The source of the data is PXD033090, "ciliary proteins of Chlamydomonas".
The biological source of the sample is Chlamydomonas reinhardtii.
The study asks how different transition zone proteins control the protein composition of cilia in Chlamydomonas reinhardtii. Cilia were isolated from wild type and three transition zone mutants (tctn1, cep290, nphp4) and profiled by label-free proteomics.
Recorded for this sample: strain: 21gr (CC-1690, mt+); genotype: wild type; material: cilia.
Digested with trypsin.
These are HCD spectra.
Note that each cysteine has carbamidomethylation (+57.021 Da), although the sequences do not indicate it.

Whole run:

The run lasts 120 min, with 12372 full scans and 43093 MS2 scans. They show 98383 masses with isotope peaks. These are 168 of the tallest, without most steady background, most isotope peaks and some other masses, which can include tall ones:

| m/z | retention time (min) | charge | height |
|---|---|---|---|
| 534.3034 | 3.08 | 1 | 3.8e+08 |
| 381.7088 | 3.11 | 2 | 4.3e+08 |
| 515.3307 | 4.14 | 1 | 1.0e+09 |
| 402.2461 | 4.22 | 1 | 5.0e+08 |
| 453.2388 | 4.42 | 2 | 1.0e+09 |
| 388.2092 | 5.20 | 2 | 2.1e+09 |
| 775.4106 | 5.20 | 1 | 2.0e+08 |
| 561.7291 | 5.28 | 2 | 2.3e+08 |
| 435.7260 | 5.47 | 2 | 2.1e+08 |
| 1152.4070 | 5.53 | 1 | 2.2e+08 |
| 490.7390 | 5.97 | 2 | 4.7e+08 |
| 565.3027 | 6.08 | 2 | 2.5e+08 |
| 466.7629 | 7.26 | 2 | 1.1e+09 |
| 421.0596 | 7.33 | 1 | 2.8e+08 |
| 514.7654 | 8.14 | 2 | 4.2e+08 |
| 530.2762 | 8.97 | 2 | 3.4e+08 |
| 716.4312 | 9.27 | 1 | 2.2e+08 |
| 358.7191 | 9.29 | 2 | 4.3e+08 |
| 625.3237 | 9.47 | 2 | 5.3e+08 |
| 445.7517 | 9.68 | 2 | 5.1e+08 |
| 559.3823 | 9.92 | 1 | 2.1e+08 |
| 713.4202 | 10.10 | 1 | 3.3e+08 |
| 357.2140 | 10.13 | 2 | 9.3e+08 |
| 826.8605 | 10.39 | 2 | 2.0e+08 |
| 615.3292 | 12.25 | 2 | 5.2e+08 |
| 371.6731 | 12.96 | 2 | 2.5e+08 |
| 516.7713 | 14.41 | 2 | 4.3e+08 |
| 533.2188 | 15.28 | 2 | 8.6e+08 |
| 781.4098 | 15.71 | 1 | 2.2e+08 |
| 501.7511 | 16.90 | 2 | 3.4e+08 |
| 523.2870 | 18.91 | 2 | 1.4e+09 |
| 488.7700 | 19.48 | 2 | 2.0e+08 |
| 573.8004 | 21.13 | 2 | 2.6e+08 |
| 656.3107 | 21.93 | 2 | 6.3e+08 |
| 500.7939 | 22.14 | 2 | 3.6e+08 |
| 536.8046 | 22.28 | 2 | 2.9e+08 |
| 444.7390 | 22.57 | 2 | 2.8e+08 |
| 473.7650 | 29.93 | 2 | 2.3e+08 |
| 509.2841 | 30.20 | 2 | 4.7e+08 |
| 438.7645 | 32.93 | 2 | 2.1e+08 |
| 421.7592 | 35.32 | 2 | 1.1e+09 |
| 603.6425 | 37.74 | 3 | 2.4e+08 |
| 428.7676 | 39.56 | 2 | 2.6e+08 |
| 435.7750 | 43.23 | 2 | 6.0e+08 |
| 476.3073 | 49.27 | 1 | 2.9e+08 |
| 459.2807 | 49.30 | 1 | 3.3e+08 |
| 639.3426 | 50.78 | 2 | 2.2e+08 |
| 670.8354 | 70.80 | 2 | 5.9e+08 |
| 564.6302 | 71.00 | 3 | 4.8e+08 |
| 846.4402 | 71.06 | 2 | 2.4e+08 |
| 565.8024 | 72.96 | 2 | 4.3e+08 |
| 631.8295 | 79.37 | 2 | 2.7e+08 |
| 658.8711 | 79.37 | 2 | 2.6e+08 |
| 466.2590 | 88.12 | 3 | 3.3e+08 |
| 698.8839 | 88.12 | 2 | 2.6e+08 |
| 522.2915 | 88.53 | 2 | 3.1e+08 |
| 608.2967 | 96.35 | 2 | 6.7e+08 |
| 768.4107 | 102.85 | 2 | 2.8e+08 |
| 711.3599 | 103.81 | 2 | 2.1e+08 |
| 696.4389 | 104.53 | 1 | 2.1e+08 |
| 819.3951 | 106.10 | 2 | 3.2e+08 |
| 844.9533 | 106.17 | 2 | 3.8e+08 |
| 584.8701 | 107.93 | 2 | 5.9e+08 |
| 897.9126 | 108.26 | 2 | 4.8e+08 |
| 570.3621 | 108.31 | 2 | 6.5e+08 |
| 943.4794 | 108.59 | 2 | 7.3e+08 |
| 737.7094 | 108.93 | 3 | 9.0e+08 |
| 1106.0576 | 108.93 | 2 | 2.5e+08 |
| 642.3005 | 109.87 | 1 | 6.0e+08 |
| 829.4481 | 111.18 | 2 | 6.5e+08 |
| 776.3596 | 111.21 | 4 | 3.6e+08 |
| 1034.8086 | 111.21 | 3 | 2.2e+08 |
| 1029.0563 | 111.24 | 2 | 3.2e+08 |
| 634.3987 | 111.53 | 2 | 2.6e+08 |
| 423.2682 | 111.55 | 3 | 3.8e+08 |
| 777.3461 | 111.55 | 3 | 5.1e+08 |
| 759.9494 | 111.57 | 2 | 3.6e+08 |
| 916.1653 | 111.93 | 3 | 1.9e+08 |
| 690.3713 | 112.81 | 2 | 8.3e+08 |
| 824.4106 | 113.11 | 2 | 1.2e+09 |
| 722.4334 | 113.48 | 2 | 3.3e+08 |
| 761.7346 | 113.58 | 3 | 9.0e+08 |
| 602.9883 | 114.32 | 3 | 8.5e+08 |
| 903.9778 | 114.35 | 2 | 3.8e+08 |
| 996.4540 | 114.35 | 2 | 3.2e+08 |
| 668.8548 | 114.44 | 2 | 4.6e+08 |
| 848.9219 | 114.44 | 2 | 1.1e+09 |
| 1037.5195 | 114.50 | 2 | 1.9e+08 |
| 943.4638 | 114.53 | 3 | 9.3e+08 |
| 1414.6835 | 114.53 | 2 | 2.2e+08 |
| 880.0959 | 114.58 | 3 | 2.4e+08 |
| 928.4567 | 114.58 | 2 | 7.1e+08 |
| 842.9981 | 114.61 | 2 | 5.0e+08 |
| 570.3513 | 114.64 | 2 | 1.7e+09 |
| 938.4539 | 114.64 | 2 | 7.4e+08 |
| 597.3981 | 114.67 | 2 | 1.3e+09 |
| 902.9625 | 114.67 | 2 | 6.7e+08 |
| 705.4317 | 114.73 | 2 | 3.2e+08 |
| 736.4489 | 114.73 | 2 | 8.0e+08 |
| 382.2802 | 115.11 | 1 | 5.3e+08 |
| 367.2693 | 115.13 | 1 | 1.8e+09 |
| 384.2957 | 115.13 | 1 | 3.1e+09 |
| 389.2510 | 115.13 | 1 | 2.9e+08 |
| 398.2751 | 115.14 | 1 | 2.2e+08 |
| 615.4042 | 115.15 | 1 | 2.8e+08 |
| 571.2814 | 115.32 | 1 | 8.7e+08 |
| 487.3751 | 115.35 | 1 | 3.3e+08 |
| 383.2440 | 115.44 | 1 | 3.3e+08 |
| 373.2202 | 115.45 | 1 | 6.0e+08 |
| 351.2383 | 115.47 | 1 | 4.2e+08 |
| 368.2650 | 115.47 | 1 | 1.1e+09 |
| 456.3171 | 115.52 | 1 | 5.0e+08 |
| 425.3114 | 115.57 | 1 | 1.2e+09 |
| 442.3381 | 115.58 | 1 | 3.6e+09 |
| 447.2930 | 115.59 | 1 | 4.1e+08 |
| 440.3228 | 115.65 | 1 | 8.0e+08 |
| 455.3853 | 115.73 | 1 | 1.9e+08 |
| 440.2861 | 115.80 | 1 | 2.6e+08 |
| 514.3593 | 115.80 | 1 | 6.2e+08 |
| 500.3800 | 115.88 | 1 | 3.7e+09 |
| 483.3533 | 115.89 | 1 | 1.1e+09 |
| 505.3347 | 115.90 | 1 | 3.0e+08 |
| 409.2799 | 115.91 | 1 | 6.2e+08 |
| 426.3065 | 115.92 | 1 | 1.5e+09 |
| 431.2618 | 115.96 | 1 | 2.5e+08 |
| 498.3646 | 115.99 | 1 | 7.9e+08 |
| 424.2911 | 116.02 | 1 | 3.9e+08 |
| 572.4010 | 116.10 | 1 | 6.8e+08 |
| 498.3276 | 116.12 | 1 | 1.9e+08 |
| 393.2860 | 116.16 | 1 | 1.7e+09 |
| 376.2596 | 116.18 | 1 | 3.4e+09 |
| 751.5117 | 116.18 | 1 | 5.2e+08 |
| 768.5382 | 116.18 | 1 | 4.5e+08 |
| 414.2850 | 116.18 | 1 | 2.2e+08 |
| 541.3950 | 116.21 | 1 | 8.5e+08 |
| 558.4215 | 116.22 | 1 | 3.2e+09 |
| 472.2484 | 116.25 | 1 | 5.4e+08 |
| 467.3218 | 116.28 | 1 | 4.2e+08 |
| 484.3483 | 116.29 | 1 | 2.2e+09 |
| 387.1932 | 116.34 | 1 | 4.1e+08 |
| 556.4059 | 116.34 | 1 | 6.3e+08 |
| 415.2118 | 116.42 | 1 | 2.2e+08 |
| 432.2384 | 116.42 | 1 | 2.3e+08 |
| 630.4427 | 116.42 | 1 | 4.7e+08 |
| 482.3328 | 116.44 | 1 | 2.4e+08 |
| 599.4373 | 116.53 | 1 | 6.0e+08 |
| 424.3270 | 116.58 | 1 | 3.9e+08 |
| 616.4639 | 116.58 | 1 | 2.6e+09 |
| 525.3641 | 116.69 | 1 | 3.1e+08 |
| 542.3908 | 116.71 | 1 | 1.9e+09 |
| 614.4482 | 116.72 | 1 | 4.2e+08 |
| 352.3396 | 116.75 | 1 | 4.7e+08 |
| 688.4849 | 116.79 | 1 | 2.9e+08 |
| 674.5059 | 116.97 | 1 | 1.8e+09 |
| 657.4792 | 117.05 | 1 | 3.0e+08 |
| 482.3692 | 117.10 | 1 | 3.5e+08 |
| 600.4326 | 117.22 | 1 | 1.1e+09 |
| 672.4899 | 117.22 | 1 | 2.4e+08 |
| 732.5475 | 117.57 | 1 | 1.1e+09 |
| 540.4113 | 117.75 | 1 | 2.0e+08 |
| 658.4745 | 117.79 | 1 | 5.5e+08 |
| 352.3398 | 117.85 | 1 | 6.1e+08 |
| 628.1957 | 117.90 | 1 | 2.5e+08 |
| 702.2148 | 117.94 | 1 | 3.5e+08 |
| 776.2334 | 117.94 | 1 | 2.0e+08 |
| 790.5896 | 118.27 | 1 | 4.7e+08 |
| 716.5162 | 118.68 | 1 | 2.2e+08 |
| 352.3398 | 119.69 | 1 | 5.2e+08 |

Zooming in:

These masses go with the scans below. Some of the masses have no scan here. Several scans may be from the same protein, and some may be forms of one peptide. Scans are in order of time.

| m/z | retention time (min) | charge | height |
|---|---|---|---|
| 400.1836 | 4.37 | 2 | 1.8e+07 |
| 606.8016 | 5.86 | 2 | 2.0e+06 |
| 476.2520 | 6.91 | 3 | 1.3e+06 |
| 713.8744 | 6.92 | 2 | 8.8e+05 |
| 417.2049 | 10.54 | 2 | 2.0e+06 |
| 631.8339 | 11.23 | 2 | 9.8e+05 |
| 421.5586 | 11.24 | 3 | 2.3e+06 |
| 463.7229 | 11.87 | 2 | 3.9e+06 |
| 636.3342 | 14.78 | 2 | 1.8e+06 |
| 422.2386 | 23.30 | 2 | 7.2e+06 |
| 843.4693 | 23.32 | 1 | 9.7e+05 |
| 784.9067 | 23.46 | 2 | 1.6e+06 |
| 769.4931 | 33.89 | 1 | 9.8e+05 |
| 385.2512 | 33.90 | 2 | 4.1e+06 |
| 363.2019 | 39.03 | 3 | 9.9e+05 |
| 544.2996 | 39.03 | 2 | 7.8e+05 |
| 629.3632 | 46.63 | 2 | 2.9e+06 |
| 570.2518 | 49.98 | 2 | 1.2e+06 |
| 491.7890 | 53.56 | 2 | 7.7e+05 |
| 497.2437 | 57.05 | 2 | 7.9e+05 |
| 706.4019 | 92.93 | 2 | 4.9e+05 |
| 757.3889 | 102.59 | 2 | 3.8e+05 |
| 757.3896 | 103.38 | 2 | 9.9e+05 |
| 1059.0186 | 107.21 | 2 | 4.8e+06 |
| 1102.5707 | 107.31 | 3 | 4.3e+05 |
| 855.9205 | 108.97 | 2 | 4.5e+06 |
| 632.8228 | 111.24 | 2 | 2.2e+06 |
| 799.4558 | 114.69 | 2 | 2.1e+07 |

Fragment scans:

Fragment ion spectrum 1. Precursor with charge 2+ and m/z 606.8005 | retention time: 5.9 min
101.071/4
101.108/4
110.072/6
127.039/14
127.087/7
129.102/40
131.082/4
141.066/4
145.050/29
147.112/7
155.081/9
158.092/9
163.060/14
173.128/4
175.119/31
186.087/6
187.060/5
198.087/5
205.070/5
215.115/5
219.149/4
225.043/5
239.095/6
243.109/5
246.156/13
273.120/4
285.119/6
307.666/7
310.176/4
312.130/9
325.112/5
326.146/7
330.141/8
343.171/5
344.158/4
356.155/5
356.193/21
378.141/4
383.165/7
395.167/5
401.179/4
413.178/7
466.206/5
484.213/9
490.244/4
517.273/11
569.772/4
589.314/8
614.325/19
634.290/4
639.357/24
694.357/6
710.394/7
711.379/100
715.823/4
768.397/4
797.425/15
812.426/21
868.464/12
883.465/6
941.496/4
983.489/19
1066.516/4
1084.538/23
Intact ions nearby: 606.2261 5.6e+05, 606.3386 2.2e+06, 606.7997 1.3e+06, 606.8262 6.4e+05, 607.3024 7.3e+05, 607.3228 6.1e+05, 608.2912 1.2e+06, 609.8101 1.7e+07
Peak identities:
y7: 711.38
y1: 175.12
y7^2: 356.19
y8: 812.43
y6: 614.33
y5: 517.27
b5-H2O: 312.13
y1-NH3: 158.09
b7-H2O: 484.21
internal PG: 155.08
b5: 330.14
internal PG-CO: 127.09
b6-H2O: 383.17
y9: 883.47
y7-NH3: 694.36
internal GGA: 186.09
internal GGGA: 243.11
b3-H2O: 198.09
b4: 273.12
b6: 401.18
b2-H2O: 141.07
a2: 131.08
Sequence: ASGGGATPPPGSTR
ID confidence: almost certain, 99%
From: EF-hand domain-containing protein (CHLRE_02g141700v5, A0A2K3E450)

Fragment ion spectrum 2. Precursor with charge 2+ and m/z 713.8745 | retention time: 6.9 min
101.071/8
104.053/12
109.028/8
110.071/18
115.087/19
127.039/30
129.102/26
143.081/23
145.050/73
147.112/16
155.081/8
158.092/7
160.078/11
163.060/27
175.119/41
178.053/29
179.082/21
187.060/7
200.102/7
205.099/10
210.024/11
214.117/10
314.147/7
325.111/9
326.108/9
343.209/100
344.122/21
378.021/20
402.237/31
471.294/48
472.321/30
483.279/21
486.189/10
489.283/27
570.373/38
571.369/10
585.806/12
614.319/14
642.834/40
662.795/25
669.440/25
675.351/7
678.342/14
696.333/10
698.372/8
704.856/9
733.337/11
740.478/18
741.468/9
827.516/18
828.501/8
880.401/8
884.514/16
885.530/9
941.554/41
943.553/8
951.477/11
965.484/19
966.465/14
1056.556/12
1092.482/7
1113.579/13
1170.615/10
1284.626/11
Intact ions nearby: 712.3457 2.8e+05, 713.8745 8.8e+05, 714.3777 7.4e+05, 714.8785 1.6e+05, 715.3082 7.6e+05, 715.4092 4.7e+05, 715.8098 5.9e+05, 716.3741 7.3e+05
Peak identities:
y3: 343.21
y1: 175.12
y10: 941.55
y15^2: 642.83
y5: 570.37
y6: 669.44
b2: 143.08
a2: 115.09
y7: 740.48
y8: 827.52
y9: 884.51
y14^2: 614.32
y16^2: 678.34
y12: 1113.58
y13^2: 585.81
y13: 1170.62
b7: 486.19
precursor-H2O^2: 704.86
b5: 314.15
y1-NH3: 158.09
b3: 200.10
Sequence: AAGGGGDGGSAVVKPAR
ID confidence: almost certain, 99%
From: Uncharacterized protein (CHLRE_06g310400v5, A0A2K3DRS7)

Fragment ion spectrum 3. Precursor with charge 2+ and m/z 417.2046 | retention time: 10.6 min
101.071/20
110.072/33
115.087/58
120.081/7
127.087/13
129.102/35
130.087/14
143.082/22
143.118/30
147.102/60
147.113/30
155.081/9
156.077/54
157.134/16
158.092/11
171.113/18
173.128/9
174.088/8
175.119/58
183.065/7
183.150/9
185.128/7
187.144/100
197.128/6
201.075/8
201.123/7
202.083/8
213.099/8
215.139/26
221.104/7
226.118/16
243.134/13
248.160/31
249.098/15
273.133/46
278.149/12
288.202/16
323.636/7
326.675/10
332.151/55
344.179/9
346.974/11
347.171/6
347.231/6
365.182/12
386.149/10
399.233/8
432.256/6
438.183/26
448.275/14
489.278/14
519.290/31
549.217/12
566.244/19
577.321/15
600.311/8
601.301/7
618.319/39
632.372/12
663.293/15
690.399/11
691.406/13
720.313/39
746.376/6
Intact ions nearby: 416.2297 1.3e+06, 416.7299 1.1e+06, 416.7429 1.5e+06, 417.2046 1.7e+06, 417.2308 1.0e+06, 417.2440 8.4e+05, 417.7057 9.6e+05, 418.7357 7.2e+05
Peak identities:
y5^2: 332.15
y6: 720.31
y1-H2O: 129.10
y1: 147.11
a2: 143.12
y3: 438.18
imm. Q: 101.07
y4: 566.24
b2: 171.11
y5: 663.29
y1-NH3: 130.09
y2: 278.15
y4-NH3: 549.22
internal PQC: 386.15
y5-NH3^2: 323.64
Sequence: LGPQCMK
ID confidence: almost certain, 99%
From: Phosphatase PP2A regulatory subunit A/Splicing factor 3B subunit 1-like HEAT repeat domain-containing protein (CHLRE_11g477300v5, A0A2K3D8G0)

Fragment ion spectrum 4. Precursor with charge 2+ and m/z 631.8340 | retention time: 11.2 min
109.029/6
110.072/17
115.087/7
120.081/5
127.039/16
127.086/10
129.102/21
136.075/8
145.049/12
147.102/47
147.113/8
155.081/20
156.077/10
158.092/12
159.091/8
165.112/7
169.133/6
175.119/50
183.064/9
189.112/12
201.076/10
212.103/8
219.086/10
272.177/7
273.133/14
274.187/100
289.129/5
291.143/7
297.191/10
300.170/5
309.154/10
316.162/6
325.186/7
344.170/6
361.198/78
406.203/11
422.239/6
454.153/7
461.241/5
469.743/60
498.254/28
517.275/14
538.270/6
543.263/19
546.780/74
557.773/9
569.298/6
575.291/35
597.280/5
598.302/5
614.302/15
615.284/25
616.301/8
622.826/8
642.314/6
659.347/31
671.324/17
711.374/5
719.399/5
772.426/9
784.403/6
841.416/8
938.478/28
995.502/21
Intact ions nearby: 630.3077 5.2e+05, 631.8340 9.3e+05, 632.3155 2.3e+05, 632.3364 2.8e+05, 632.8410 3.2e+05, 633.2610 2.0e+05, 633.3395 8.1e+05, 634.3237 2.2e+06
Peak identities:
y11^2: 546.78
y9^2: 469.74
y1: 175.12
y12^2: 575.29
y10^2: 498.25
y9: 938.48
y10: 995.50
y5: 543.26
imm. H: 110.07
y6: 671.32
y1-NH3: 158.09
y4: 406.20
internal GPGP: 309.15
a4: 297.19
internal GPG: 212.10
precursor-H2O^2: 622.83
b4: 325.19
y11-NH3^2: 538.27
y7: 784.40
b5: 422.24
Sequence: LGPGPGLQHSGSR
ID confidence: almost certain, 99%
From: EF-hand domain-containing protein (CHLRE_02g141700v5, A0A2K3E450)

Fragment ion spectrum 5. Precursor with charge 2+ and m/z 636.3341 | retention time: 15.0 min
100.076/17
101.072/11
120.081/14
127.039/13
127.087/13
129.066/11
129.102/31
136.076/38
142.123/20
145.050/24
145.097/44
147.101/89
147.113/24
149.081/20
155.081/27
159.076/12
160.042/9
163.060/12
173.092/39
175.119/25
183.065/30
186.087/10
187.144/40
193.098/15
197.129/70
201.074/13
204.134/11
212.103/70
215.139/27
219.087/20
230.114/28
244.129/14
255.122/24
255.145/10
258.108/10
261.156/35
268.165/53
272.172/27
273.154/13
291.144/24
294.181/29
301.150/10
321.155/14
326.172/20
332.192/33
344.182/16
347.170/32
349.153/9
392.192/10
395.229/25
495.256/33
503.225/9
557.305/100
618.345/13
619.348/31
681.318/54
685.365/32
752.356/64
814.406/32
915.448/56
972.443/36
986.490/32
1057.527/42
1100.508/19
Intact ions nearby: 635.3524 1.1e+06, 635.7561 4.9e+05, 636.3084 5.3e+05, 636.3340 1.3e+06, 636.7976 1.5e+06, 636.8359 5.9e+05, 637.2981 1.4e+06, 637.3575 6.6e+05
Peak identities:
y5: 557.31
b2-H2O: 197.13
y8: 915.45
b3-H2O: 268.17
y10: 1057.53
a2: 187.14
y9: 986.49
y7: 814.41
y6: 685.37
y2: 272.17
b2: 215.14
y1: 175.12
internal TAA: 244.13
imm. Q: 101.07
y2-NH3: 255.15
Sequence: LTAATEQPSTPR
ID confidence: almost certain, 99%
From: EF-hand domain-containing protein (CHLRE_02g141700v5, A0A2K3E450)

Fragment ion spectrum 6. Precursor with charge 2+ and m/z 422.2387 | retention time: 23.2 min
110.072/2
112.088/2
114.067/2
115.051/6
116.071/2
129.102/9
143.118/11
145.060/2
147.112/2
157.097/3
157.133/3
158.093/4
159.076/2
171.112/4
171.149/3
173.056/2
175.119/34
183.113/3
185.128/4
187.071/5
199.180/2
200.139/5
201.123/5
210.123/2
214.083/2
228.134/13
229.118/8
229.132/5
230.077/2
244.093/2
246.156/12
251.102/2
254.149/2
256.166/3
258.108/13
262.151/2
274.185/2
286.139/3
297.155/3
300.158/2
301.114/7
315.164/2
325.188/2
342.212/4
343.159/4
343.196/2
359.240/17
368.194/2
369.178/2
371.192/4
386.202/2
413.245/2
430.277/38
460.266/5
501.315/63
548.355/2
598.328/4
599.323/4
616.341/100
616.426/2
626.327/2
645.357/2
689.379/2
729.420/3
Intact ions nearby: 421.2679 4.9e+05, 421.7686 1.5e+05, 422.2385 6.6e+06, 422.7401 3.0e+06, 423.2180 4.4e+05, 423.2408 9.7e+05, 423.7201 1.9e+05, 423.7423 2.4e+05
Peak identities:
y6: 616.34
y5: 501.32
y4: 430.28
y1: 175.12
y3: 359.24
internal DAA: 258.11
b3: 228.13
y2: 246.16
internal GI-CO: 143.12
internal ID: 229.12
b2: 115.05
a3: 200.14
internal DA: 187.07
y2-NH3: 229.13
internal ID-CO: 201.12
y3-NH3: 342.21
b4: 343.16
y1-NH3: 158.09
internal IDAA: 371.19
internal GI: 171.11
internal AI: 185.13
internal AAI: 256.17
internal AI-CO: 157.13
internal GID: 286.14
y7: 729.42
internal DA-CO: 159.08
imm. R-NH3: 112.09
b3-H2O: 210.12
y6-NH3^2: 300.16
a4: 315.16
Sequence: GGIDAAIAR
ID confidence: almost certain, 99%
From: isocitrate lyase (CHLRE_06g282800v5, A8J244)

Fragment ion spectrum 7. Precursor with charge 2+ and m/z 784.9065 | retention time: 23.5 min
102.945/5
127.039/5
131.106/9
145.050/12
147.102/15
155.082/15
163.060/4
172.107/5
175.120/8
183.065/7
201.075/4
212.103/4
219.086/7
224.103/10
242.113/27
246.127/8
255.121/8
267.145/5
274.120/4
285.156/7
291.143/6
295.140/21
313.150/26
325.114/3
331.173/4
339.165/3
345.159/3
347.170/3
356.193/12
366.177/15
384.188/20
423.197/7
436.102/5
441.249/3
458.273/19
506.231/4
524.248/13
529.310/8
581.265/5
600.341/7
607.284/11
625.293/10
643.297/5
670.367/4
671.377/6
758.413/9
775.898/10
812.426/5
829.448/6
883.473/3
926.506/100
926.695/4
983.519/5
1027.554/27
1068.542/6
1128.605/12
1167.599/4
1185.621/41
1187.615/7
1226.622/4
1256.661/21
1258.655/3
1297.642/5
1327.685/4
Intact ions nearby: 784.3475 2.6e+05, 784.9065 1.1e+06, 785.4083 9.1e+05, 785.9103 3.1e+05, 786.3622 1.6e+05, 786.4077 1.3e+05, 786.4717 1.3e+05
Peak identities:
y10: 926.51
y13: 1185.62
y11: 1027.55
b3: 242.11
b4: 313.15
y14: 1256.66
b4-H2O: 295.14
b5: 384.19
y4: 458.27
b2: 155.08
b5-H2O: 366.18
b7-H2O: 524.25
y12: 1128.61
a5: 356.19
b8-H2O: 625.29
b3-H2O: 224.10
precursor-H2O^2: 775.90
y8: 758.41
y5: 529.31
y1: 175.12
y6: 600.34
a4: 285.16
b6-H2O: 423.20
y7: 671.38
y9: 829.45
b8: 643.30
y9-NH3: 812.43
y15: 1327.69
y13-H2O: 1167.60
y4-NH3: 441.25
Sequence: PGSAAGTTPASAAAPVSR
ID confidence: almost certain, 99%
From: EF-hand domain-containing protein (CHLRE_02g141700v5, A0A2K3E450)

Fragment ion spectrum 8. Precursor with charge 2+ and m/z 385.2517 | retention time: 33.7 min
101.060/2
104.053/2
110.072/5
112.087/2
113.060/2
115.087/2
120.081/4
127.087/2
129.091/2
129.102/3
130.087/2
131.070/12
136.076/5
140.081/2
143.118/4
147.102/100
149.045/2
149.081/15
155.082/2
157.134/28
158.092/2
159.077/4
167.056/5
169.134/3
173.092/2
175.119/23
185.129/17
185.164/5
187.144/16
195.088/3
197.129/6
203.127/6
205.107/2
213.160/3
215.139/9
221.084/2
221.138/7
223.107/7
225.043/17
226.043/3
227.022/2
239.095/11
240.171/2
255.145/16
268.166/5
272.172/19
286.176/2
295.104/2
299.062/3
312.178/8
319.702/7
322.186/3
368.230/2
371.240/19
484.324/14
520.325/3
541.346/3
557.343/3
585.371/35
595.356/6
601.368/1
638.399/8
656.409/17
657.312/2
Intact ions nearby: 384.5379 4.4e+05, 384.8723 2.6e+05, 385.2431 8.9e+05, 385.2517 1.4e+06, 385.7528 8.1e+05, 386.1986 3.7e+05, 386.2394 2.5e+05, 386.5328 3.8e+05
Peak identities:
y5: 585.37
a2: 157.13
y1: 175.12
y3: 371.24
y2: 272.17
b2: 185.13
y6: 656.41
y2-NH3: 255.15
internal TL-CO: 187.14
y4: 484.32
internal TL: 215.14
y6-H2O: 638.40
y6-H2O^2: 319.70
internal VP: 197.13
internal LV-CO: 185.16
b3-H2O: 268.17
internal LV: 213.16
internal VP-CO: 169.13
y1-NH3: 158.09
b3: 286.18
internal AT-H2O: 155.08
internal AT: 173.09
imm. R-NH3: 112.09
Sequence: LATLVPR
ID confidence: almost certain, 99%
From: Phosphatase PP2A regulatory subunit A/Splicing factor 3B subunit 1-like HEAT repeat domain-containing protein (CHLRE_11g477300v5, A0A2K3D8G0)

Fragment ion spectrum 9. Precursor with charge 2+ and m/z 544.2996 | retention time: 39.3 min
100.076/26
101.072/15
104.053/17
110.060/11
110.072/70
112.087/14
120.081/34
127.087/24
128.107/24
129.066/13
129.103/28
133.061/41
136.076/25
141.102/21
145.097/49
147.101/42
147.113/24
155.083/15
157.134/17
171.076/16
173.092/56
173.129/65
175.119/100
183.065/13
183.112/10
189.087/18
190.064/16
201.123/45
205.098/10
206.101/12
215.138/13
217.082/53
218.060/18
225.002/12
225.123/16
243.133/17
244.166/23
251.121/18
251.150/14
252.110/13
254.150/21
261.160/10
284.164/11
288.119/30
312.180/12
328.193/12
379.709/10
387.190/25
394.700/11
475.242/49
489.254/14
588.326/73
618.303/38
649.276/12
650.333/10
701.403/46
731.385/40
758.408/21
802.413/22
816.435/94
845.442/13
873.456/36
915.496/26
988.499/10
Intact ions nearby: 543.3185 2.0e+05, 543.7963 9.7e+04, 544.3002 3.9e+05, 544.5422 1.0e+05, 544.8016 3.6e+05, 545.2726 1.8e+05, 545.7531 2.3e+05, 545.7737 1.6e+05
Peak identities:
y1: 175.12
y6: 816.44
y4: 588.33
imm. H: 110.07
internal TV-CO: 173.13
b2: 173.09
y3: 475.24
a2: 145.10
y5: 701.40
internal TV: 201.12
y7: 915.50
b4: 387.19
imm. Y: 136.08
a3: 244.17
b3-H2O: 254.15
b7-H2O: 758.41
b2-H2O: 155.08
imm. R-NH3: 112.09
y2: 312.18
internal TV-H2O: 183.11
Sequence: ATVDIIYHR
ID confidence: almost certain, 99%
From: EF-hand domain-containing protein (CHLRE_02g141700v5, A0A2K3E450)
Apparently also in the isolation window: TDAAIEQWR (2+, m/z 545.27): b2 217.08, b3 288.12, y3 489.25, y4 618.30, y5 731.39, y7 873.46

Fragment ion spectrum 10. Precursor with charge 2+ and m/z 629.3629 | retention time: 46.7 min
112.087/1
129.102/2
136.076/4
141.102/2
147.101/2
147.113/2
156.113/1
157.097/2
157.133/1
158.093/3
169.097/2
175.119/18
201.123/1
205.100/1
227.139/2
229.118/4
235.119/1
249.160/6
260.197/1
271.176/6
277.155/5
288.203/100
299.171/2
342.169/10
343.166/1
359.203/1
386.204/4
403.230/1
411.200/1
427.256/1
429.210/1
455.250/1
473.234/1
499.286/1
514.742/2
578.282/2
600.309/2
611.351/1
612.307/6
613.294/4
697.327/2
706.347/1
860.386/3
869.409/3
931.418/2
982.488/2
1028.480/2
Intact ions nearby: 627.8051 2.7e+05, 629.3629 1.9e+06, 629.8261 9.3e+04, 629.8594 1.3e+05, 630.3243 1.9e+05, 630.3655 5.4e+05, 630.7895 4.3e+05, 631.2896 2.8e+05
Peak identities: nothing assigned
Sequence: not identified

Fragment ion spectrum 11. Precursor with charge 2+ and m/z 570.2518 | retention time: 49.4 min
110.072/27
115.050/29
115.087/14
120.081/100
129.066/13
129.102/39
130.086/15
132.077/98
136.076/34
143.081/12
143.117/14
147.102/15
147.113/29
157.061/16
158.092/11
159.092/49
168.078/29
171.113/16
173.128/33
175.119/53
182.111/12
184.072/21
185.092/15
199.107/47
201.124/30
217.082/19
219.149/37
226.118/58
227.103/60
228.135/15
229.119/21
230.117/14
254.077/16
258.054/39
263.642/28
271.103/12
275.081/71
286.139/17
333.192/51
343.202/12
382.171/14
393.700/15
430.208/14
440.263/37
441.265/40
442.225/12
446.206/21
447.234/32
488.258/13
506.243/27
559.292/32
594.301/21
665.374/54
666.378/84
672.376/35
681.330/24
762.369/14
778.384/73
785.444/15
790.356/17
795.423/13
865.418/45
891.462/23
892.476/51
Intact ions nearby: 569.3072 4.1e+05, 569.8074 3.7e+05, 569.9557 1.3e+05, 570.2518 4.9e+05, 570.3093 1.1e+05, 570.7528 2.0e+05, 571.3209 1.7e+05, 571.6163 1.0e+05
Peak identities:
imm. F: 120.08
y6: 778.38
b2: 275.08
y2: 333.19
imm. W: 159.09
y7: 865.42
y1-H2O: 129.10
b2-NH3: 258.05
y3: 447.23
y1: 147.11
y5: 681.33
y4: 594.30
internal PSFN: 446.21
y1-NH3: 130.09
y3-NH3: 430.21
Sequence: NCSPSFNWK
ID confidence: almost certain, 99%
From: isocitrate lyase (CHLRE_06g282800v5, A8J244)

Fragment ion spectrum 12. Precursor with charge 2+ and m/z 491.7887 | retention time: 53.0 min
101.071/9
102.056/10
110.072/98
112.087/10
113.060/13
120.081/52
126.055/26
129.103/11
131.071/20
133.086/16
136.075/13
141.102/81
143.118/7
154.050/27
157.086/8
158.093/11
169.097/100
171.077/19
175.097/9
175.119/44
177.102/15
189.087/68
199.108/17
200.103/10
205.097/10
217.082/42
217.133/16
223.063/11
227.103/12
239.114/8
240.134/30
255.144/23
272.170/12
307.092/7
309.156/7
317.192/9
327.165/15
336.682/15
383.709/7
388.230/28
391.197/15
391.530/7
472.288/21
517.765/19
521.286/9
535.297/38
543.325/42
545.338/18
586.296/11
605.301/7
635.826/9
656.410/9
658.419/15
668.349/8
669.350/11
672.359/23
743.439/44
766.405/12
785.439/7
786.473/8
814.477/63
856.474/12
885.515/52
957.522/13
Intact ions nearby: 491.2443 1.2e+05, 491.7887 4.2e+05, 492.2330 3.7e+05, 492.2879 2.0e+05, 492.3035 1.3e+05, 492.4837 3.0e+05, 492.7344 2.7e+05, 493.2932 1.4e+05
Peak identities:
b2: 169.10
a2: 141.10
y8: 814.48
y9: 885.52
y7: 743.44
y1: 175.12
y5: 543.33
b3: 240.13
y2-NH3: 255.14
y4: 472.29
b4: 327.17
y2: 272.17
y1-NH3: 158.09
imm. R-NH3: 112.09
y6: 656.41
b4-H2O: 309.16
Sequence: PAASLASLPR
ID confidence: almost certain, 99%
From: EF-hand domain-containing protein (CHLRE_02g141700v5, A0A2K3E450)

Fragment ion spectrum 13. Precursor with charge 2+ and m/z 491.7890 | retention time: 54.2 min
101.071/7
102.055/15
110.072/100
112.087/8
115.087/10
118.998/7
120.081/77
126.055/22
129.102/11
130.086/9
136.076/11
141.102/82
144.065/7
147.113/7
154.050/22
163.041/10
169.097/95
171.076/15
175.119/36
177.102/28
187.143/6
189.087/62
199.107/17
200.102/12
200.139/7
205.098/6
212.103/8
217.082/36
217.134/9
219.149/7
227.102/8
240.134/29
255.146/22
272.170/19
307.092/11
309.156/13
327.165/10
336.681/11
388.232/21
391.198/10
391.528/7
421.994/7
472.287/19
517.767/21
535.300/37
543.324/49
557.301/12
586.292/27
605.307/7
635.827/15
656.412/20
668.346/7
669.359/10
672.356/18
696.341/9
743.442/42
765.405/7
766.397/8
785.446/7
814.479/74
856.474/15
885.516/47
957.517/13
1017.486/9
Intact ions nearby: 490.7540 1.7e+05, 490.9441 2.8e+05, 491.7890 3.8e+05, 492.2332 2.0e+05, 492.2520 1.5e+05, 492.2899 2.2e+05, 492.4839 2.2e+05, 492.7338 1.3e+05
The same precursor as scan 12. Recurring here: that scan's y1, y2, y4, y5, y6, y7, y8 and y9.
Peak identities:
b2: 169.10
a2: 141.10
y8: 814.48
y5: 543.32
y9: 885.52
y7: 743.44
y1: 175.12
b3: 240.13
y2-NH3: 255.15
y6: 656.41
y4: 472.29
y2: 272.17
b4-H2O: 309.16
b4: 327.17
imm. R-NH3: 112.09
Sequence: PAASLASLPR
ID confidence: almost certain, 99%
From: EF-hand domain-containing protein (CHLRE_02g141700v5, A0A2K3E450)

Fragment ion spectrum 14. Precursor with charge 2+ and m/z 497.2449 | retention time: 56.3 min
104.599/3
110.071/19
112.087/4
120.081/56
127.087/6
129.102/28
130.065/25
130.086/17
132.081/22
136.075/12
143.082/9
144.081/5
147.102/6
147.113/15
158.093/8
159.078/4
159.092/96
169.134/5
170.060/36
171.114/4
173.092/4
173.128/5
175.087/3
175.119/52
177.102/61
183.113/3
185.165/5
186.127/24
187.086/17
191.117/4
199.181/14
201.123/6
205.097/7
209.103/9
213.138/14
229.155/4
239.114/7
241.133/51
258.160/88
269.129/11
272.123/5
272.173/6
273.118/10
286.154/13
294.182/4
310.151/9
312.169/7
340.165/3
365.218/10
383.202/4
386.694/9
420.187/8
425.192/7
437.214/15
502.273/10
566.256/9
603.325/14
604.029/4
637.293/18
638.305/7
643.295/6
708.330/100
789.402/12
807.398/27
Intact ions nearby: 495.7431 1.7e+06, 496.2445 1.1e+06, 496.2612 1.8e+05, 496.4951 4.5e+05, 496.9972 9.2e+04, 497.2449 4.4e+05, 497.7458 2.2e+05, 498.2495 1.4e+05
Peak identities:
y6: 708.33
imm. W: 159.09
a2: 258.16
imm. F: 120.08
y1: 175.12
y7: 807.40
y5: 637.29
y3: 437.21
b2: 286.15
y2-NH3: 273.12
y4: 566.26
internal AA: 143.08
y1-NH3: 158.09
y3-NH3: 420.19
internal AAE: 272.12
imm. R-NH3: 112.09
internal VA: 171.11
Sequence: WVAAEFDR
ID confidence: almost certain, 99%
From: EF-hand domain-containing protein (CHLRE_02g141700v5, A0A2K3E450)

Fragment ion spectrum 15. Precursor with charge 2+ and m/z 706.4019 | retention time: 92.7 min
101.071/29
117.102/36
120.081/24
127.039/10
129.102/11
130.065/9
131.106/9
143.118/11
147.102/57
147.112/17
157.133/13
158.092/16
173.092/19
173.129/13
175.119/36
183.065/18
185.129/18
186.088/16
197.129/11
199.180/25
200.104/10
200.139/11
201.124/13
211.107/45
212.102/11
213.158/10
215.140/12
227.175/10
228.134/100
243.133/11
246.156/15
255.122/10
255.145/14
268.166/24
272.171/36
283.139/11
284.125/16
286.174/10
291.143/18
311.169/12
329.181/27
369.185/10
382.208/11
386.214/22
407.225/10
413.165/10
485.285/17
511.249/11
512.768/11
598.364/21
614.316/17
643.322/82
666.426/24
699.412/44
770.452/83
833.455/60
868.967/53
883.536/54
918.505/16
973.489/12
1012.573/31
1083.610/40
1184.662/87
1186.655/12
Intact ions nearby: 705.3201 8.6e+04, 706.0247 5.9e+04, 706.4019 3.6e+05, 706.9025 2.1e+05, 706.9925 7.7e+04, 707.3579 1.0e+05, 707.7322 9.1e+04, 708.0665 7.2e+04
Peak identities:
b2: 228.13
y11: 1184.66
y7: 770.45
y8: 883.54
b2-NH3: 211.11
y6: 699.41
y10: 1083.61
y1: 175.12
y2: 272.17
y9: 1012.57
imm. Q: 101.07
b3: 329.18
internal LAT-H2O: 268.17
y3: 386.21
y5: 598.36
internal TA: 173.09
internal LA: 185.13
y4: 485.29
y1-NH3: 158.09
y2-NH3: 255.15
internal LA-CO: 157.13
internal TI: 215.14
b3-H2O: 311.17
internal TI-H2O: 197.13
internal NP: 212.10
b4-H2O: 382.21
b5-H2O: 511.25
a2: 200.14
internal EL: 243.13
internal LAT: 286.17
internal IV: 213.16
y3-NH3: 369.19
Sequence: VQTAELATIVNPR
ID confidence: almost certain, 99%
From: Uncharacterized protein (CHLRE_06g310400v5, A0A2K3DRS7)

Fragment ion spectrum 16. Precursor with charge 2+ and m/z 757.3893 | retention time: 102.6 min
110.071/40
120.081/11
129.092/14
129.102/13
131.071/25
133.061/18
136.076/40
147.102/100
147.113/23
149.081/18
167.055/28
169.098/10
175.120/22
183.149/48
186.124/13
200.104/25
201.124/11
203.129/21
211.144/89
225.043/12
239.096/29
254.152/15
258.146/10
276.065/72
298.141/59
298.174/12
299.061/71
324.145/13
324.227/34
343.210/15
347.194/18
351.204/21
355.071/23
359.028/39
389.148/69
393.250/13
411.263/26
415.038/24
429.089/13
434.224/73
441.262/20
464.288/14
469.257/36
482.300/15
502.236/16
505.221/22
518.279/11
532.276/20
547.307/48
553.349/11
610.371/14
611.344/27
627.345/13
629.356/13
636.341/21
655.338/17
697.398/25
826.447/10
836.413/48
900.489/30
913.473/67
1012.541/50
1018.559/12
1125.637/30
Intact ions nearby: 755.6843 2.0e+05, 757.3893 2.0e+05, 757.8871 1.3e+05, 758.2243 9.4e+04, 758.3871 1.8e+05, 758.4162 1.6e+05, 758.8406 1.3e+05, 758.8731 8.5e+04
Peak identities:
b2: 276.07
b3: 389.15
y9: 913.47
y10: 1012.54
y11: 1125.64
y12-NH3^2: 611.34
y7: 697.40
y1: 175.12
b4: 502.24
y3: 343.21
y6: 610.37
y5: 553.35
y8: 826.45
Sequence: DCLLVSESGPLPAR
ID confidence: almost certain, 99%
From: EF-hand domain-containing protein (CHLRE_02g141700v5, A0A2K3E450)

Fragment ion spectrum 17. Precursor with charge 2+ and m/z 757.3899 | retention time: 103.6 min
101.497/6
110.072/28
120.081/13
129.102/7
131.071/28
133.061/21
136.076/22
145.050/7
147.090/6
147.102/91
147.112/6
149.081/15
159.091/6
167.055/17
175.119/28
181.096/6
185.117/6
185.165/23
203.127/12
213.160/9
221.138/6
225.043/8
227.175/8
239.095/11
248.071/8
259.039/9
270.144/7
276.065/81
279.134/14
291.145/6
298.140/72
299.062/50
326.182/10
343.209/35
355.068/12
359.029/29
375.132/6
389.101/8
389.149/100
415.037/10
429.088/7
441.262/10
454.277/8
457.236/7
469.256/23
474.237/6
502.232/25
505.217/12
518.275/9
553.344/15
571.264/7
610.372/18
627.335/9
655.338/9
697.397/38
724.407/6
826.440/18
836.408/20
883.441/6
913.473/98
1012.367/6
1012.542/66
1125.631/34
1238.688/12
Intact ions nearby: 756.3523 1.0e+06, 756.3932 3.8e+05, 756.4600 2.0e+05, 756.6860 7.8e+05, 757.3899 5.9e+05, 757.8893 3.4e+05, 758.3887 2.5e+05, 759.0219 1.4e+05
The same precursor as scan 16. The peaks in common include scan 16's y3, y5, y6, y7, y8, y9, y10 and y11.
Peak identities:
b3: 389.15
y9: 913.47
b2: 276.07
y10: 1012.54
y7: 697.40
y3: 343.21
y11: 1125.63
y1: 175.12
b4: 502.23
internal LV-CO: 185.17
y8: 826.44
y6: 610.37
y5: 553.34
y3-NH3: 326.18
internal LV: 213.16
internal LL: 227.18
a2: 248.07
y9^2: 457.24
a4: 474.24
Sequence: DCLLVSESGPLPAR
ID confidence: almost certain, 99%
From: EF-hand domain-containing protein (CHLRE_02g141700v5, A0A2K3E450)

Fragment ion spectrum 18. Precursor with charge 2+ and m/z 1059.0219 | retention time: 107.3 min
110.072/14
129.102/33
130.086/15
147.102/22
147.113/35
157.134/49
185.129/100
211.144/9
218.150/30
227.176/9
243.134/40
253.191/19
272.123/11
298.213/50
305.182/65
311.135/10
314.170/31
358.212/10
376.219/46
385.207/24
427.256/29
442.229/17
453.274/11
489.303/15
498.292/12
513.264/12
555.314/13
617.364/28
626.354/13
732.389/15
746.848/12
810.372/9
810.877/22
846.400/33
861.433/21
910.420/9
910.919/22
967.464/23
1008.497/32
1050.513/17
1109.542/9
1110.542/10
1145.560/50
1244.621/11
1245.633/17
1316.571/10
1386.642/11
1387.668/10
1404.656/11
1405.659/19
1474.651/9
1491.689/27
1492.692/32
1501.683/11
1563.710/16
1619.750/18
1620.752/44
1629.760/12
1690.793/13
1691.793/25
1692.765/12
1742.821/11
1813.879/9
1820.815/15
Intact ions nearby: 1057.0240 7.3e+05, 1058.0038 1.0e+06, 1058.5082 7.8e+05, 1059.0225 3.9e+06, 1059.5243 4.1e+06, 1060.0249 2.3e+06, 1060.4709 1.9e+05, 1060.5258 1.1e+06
Peak identities:
b2: 185.13
y3: 305.18
y10: 1145.56
b3: 298.21
a2: 157.13
y4: 376.22
internal IE: 243.13
y1: 147.11
y1-H2O: 129.10
y9: 1008.50
y13+i: 1492.69
internal IEA: 314.17
y2: 218.15
b4: 427.26
y6: 617.36
y13: 1491.69
y16+i: 1691.79
y8: 861.43
y15: 1619.75
y11+i: 1245.63
precursor-NH3^2: 1050.51
y1-NH3: 130.09
y7: 732.39
y5: 489.30
imm. H: 110.07
b6: 555.31
y16: 1690.79
b7: 626.35
b5: 498.29
y11: 1244.62
y12-H2O: 1386.64
y12: 1404.66
y4-H2O: 358.21
b11+i: 1110.54
y15^2: 810.37
internal LI: 227.18
y17^2: 910.42
b11: 1109.54
Sequence: ALIEAGASCVHFEDQLASAK
ID confidence: almost certain, 99%
From: isocitrate lyase (CHLRE_06g282800v5, A8J244)

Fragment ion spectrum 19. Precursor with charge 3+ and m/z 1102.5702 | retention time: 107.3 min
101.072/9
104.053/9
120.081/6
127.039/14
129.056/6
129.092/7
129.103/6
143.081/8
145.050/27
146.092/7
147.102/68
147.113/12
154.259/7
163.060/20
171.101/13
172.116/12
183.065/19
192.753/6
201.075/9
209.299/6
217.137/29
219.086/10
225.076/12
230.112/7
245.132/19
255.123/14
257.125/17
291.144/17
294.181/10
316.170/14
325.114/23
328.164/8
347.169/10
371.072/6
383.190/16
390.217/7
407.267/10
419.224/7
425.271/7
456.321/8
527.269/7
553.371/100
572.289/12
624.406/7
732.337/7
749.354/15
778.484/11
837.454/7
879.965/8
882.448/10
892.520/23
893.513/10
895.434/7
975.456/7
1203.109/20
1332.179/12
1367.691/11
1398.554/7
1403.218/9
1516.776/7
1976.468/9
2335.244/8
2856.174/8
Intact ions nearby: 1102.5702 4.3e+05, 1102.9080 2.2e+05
Peak identities:
y5: 553.37
a2: 217.14
y10: 892.52
y30^2: 1203.11
b2: 245.13
internal AGQ: 257.13
b3: 316.17
y1: 147.11
b6: 572.29
y8: 778.48
internal PPV: 294.18
internal PPVI: 407.27
b10-H2O: 882.45
imm. Q: 101.07
imm. M: 104.05
y4: 456.32
internal AGQA: 328.16
y21^2: 837.45
internal AGT: 230.11
y6: 624.41
y1-H2O: 129.10
Sequence: MLAGQAAGTVPTGHGPGGAAGGGGGGGPTLGGPGAPPVIK picked at isotope +1
ID confidence: highly likely, 90%
From: Uncharacterized protein (CHLRE_06g310400v5, A0A2K3DRS7)

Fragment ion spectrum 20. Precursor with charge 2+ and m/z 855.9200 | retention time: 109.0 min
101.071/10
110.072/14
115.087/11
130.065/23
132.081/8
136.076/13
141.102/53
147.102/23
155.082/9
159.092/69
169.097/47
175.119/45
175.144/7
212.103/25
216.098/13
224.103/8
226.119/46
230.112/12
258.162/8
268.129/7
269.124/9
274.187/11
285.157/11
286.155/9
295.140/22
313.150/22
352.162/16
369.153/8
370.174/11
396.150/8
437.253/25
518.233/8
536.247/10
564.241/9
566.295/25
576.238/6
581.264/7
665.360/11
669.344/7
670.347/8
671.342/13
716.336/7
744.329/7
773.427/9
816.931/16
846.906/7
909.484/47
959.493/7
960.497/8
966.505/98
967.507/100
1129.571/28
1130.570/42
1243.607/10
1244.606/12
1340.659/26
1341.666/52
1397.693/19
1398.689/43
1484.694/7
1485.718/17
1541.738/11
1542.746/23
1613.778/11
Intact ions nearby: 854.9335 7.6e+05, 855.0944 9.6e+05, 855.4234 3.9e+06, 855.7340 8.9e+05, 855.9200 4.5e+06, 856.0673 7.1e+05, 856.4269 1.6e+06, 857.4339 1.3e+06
Peak identities:
y8+i: 967.51
y8: 966.51
a2: 141.10
y11+i: 1341.67
b2: 169.10
y7: 909.48
b3: 226.12
y1: 175.12
y12+i: 1398.69
y9+i: 1130.57
y9: 1129.57
y11: 1340.66
y3: 437.25
internal PN: 212.10
y4: 566.30
y14+i: 1542.75
b4-H2O: 295.14
b4: 313.15
y12: 1397.69
b5-H2O: 352.16
imm. Y: 136.08
internal AGS: 216.10
y10+i: 1244.61
a4: 285.16
y2: 274.19
y5: 665.36
b5: 370.17
y14: 1541.74
y10: 1243.61
internal GPN: 269.12
b7-NH3: 564.24
internal GP: 155.08
b8: 744.33
precursor-NH3^2: 846.91
b7: 581.26
a8: 716.34
Sequence: PAGSGPNYGPFVEYVR picked at isotope +1
ID confidence: highly likely, 90%

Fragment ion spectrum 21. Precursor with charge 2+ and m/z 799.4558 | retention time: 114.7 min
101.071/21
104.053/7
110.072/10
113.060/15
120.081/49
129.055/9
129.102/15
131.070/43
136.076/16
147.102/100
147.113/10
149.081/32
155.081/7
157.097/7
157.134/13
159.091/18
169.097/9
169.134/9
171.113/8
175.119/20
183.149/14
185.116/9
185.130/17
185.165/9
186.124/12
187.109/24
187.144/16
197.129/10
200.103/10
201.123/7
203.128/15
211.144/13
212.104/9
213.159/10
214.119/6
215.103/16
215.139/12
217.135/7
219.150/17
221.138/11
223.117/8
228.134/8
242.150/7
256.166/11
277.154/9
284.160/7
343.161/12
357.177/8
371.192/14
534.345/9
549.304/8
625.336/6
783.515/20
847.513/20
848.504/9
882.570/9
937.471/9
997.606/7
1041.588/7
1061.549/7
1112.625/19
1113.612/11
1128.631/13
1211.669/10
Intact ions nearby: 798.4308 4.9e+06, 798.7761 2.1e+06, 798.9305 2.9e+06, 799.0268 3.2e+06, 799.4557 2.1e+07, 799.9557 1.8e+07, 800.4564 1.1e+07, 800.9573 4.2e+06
Peak identities:
y7: 783.52
y1: 175.12
b2: 185.13
b4: 371.19
a2: 157.13
y10: 1128.63
b3: 256.17
y8: 882.57
y9: 997.61
imm. M: 104.05
Sequence: LAADVMDVPTLIIAR
ID confidence: highly likely, 90%
From: isocitrate lyase (CHLRE_06g282800v5, A8J244)

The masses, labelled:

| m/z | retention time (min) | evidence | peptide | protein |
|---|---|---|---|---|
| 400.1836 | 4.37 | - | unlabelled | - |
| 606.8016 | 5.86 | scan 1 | ASGGGATPPPGSTR | EF-hand domain-containing protein (A0A2K3E450) |
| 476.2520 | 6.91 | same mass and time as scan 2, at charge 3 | AAGGGGDGGSAVVKPAR | Uncharacterized protein (A0A2K3DRS7) |
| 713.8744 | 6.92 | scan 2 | AAGGGGDGGSAVVKPAR | Uncharacterized protein (A0A2K3DRS7) |
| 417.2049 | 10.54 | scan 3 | LGPQCMK | Phosphatase PP2A regulatory subunit A/Splicing factor 3B subunit 1-like HEAT repeat domain-containing protein (A0A2K3D8G0) |
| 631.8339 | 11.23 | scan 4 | LGPGPGLQHSGSR | EF-hand domain-containing protein (A0A2K3E450) |
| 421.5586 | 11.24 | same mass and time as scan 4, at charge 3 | LGPGPGLQHSGSR | EF-hand domain-containing protein (A0A2K3E450) |
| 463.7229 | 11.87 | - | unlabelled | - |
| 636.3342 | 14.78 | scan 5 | LTAATEQPSTPR | EF-hand domain-containing protein (A0A2K3E450) |
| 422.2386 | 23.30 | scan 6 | GGIDAAIAR | isocitrate lyase (A8J244) |
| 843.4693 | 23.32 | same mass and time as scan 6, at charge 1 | GGIDAAIAR | isocitrate lyase (A8J244) |
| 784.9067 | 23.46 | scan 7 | PGSAAGTTPASAAAPVSR | EF-hand domain-containing protein (A0A2K3E450) |
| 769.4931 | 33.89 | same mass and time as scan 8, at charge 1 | LATLVPR | Phosphatase PP2A regulatory subunit A/Splicing factor 3B subunit 1-like HEAT repeat domain-containing protein (A0A2K3D8G0) |
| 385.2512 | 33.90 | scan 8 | LATLVPR | Phosphatase PP2A regulatory subunit A/Splicing factor 3B subunit 1-like HEAT repeat domain-containing protein (A0A2K3D8G0) |
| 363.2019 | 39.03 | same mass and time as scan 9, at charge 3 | ATVDIIYHR | EF-hand domain-containing protein (A0A2K3E450) |
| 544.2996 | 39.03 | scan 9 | ATVDIIYHR | EF-hand domain-containing protein (A0A2K3E450) |
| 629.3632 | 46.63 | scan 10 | unlabelled | - |
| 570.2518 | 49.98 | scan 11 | NCSPSFNWK | isocitrate lyase (A8J244) |
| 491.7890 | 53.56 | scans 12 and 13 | PAASLASLPR | EF-hand domain-containing protein (A0A2K3E450) |
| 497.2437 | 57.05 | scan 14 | WVAAEFDR | EF-hand domain-containing protein (A0A2K3E450) |
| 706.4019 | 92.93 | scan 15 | VQTAELATIVNPR | Uncharacterized protein (A0A2K3DRS7) |
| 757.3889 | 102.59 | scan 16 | DCLLVSESGPLPAR | EF-hand domain-containing protein (A0A2K3E450) |
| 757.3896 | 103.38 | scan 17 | DCLLVSESGPLPAR | EF-hand domain-containing protein (A0A2K3E450) |
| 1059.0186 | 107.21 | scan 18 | ALIEAGASCVHFEDQLASAK | isocitrate lyase (A8J244) |
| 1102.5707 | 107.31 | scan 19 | MLAGQAAGTVPTGHGPGGAAGGGGGGGPTLGGPGAPPVIK picked at isotope +1 | Uncharacterized protein (A0A2K3DRS7) |
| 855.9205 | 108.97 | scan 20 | PAGSGPNYGPFVEYVR picked at isotope +1 | - |
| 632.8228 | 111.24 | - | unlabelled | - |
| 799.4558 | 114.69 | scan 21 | LAADVMDVPTLIIAR | isocitrate lyase (A8J244) |

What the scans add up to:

- Scans 1, 4, 5, 7, 9, 12, 13, 14, 16 and 17: 8 peptides of EF-hand domain-containing protein (CHLRE_02g141700v5, A0A2K3E450). These scans cover residues 161-178, 245-268, 324-336, 412-423, 477-484, 569-577 and 904-917 of its 971 residues.
- Scans 2, 15 and 19: 3 peptides of Uncharacterized protein (CHLRE_06g310400v5, A0A2K3DRS7). These scans cover residues 41-53, 478-517 and 653-669 of its 750 residues.
- Scans 3 and 8: 2 peptides of Phosphatase PP2A regulatory subunit A/Splicing factor 3B subunit 1-like HEAT repeat domain-containing protein (CHLRE_11g477300v5, A0A2K3D8G0). These scans cover residues 436-442 and 540-546 of its 585 residues.
- Scans 6, 11, 18 and 21: 4 peptides of isocitrate lyase (CHLRE_06g282800v5, A8J244). These scans cover residues 157-176, 201-215, 250-258 and 300-308 of its 417 residues.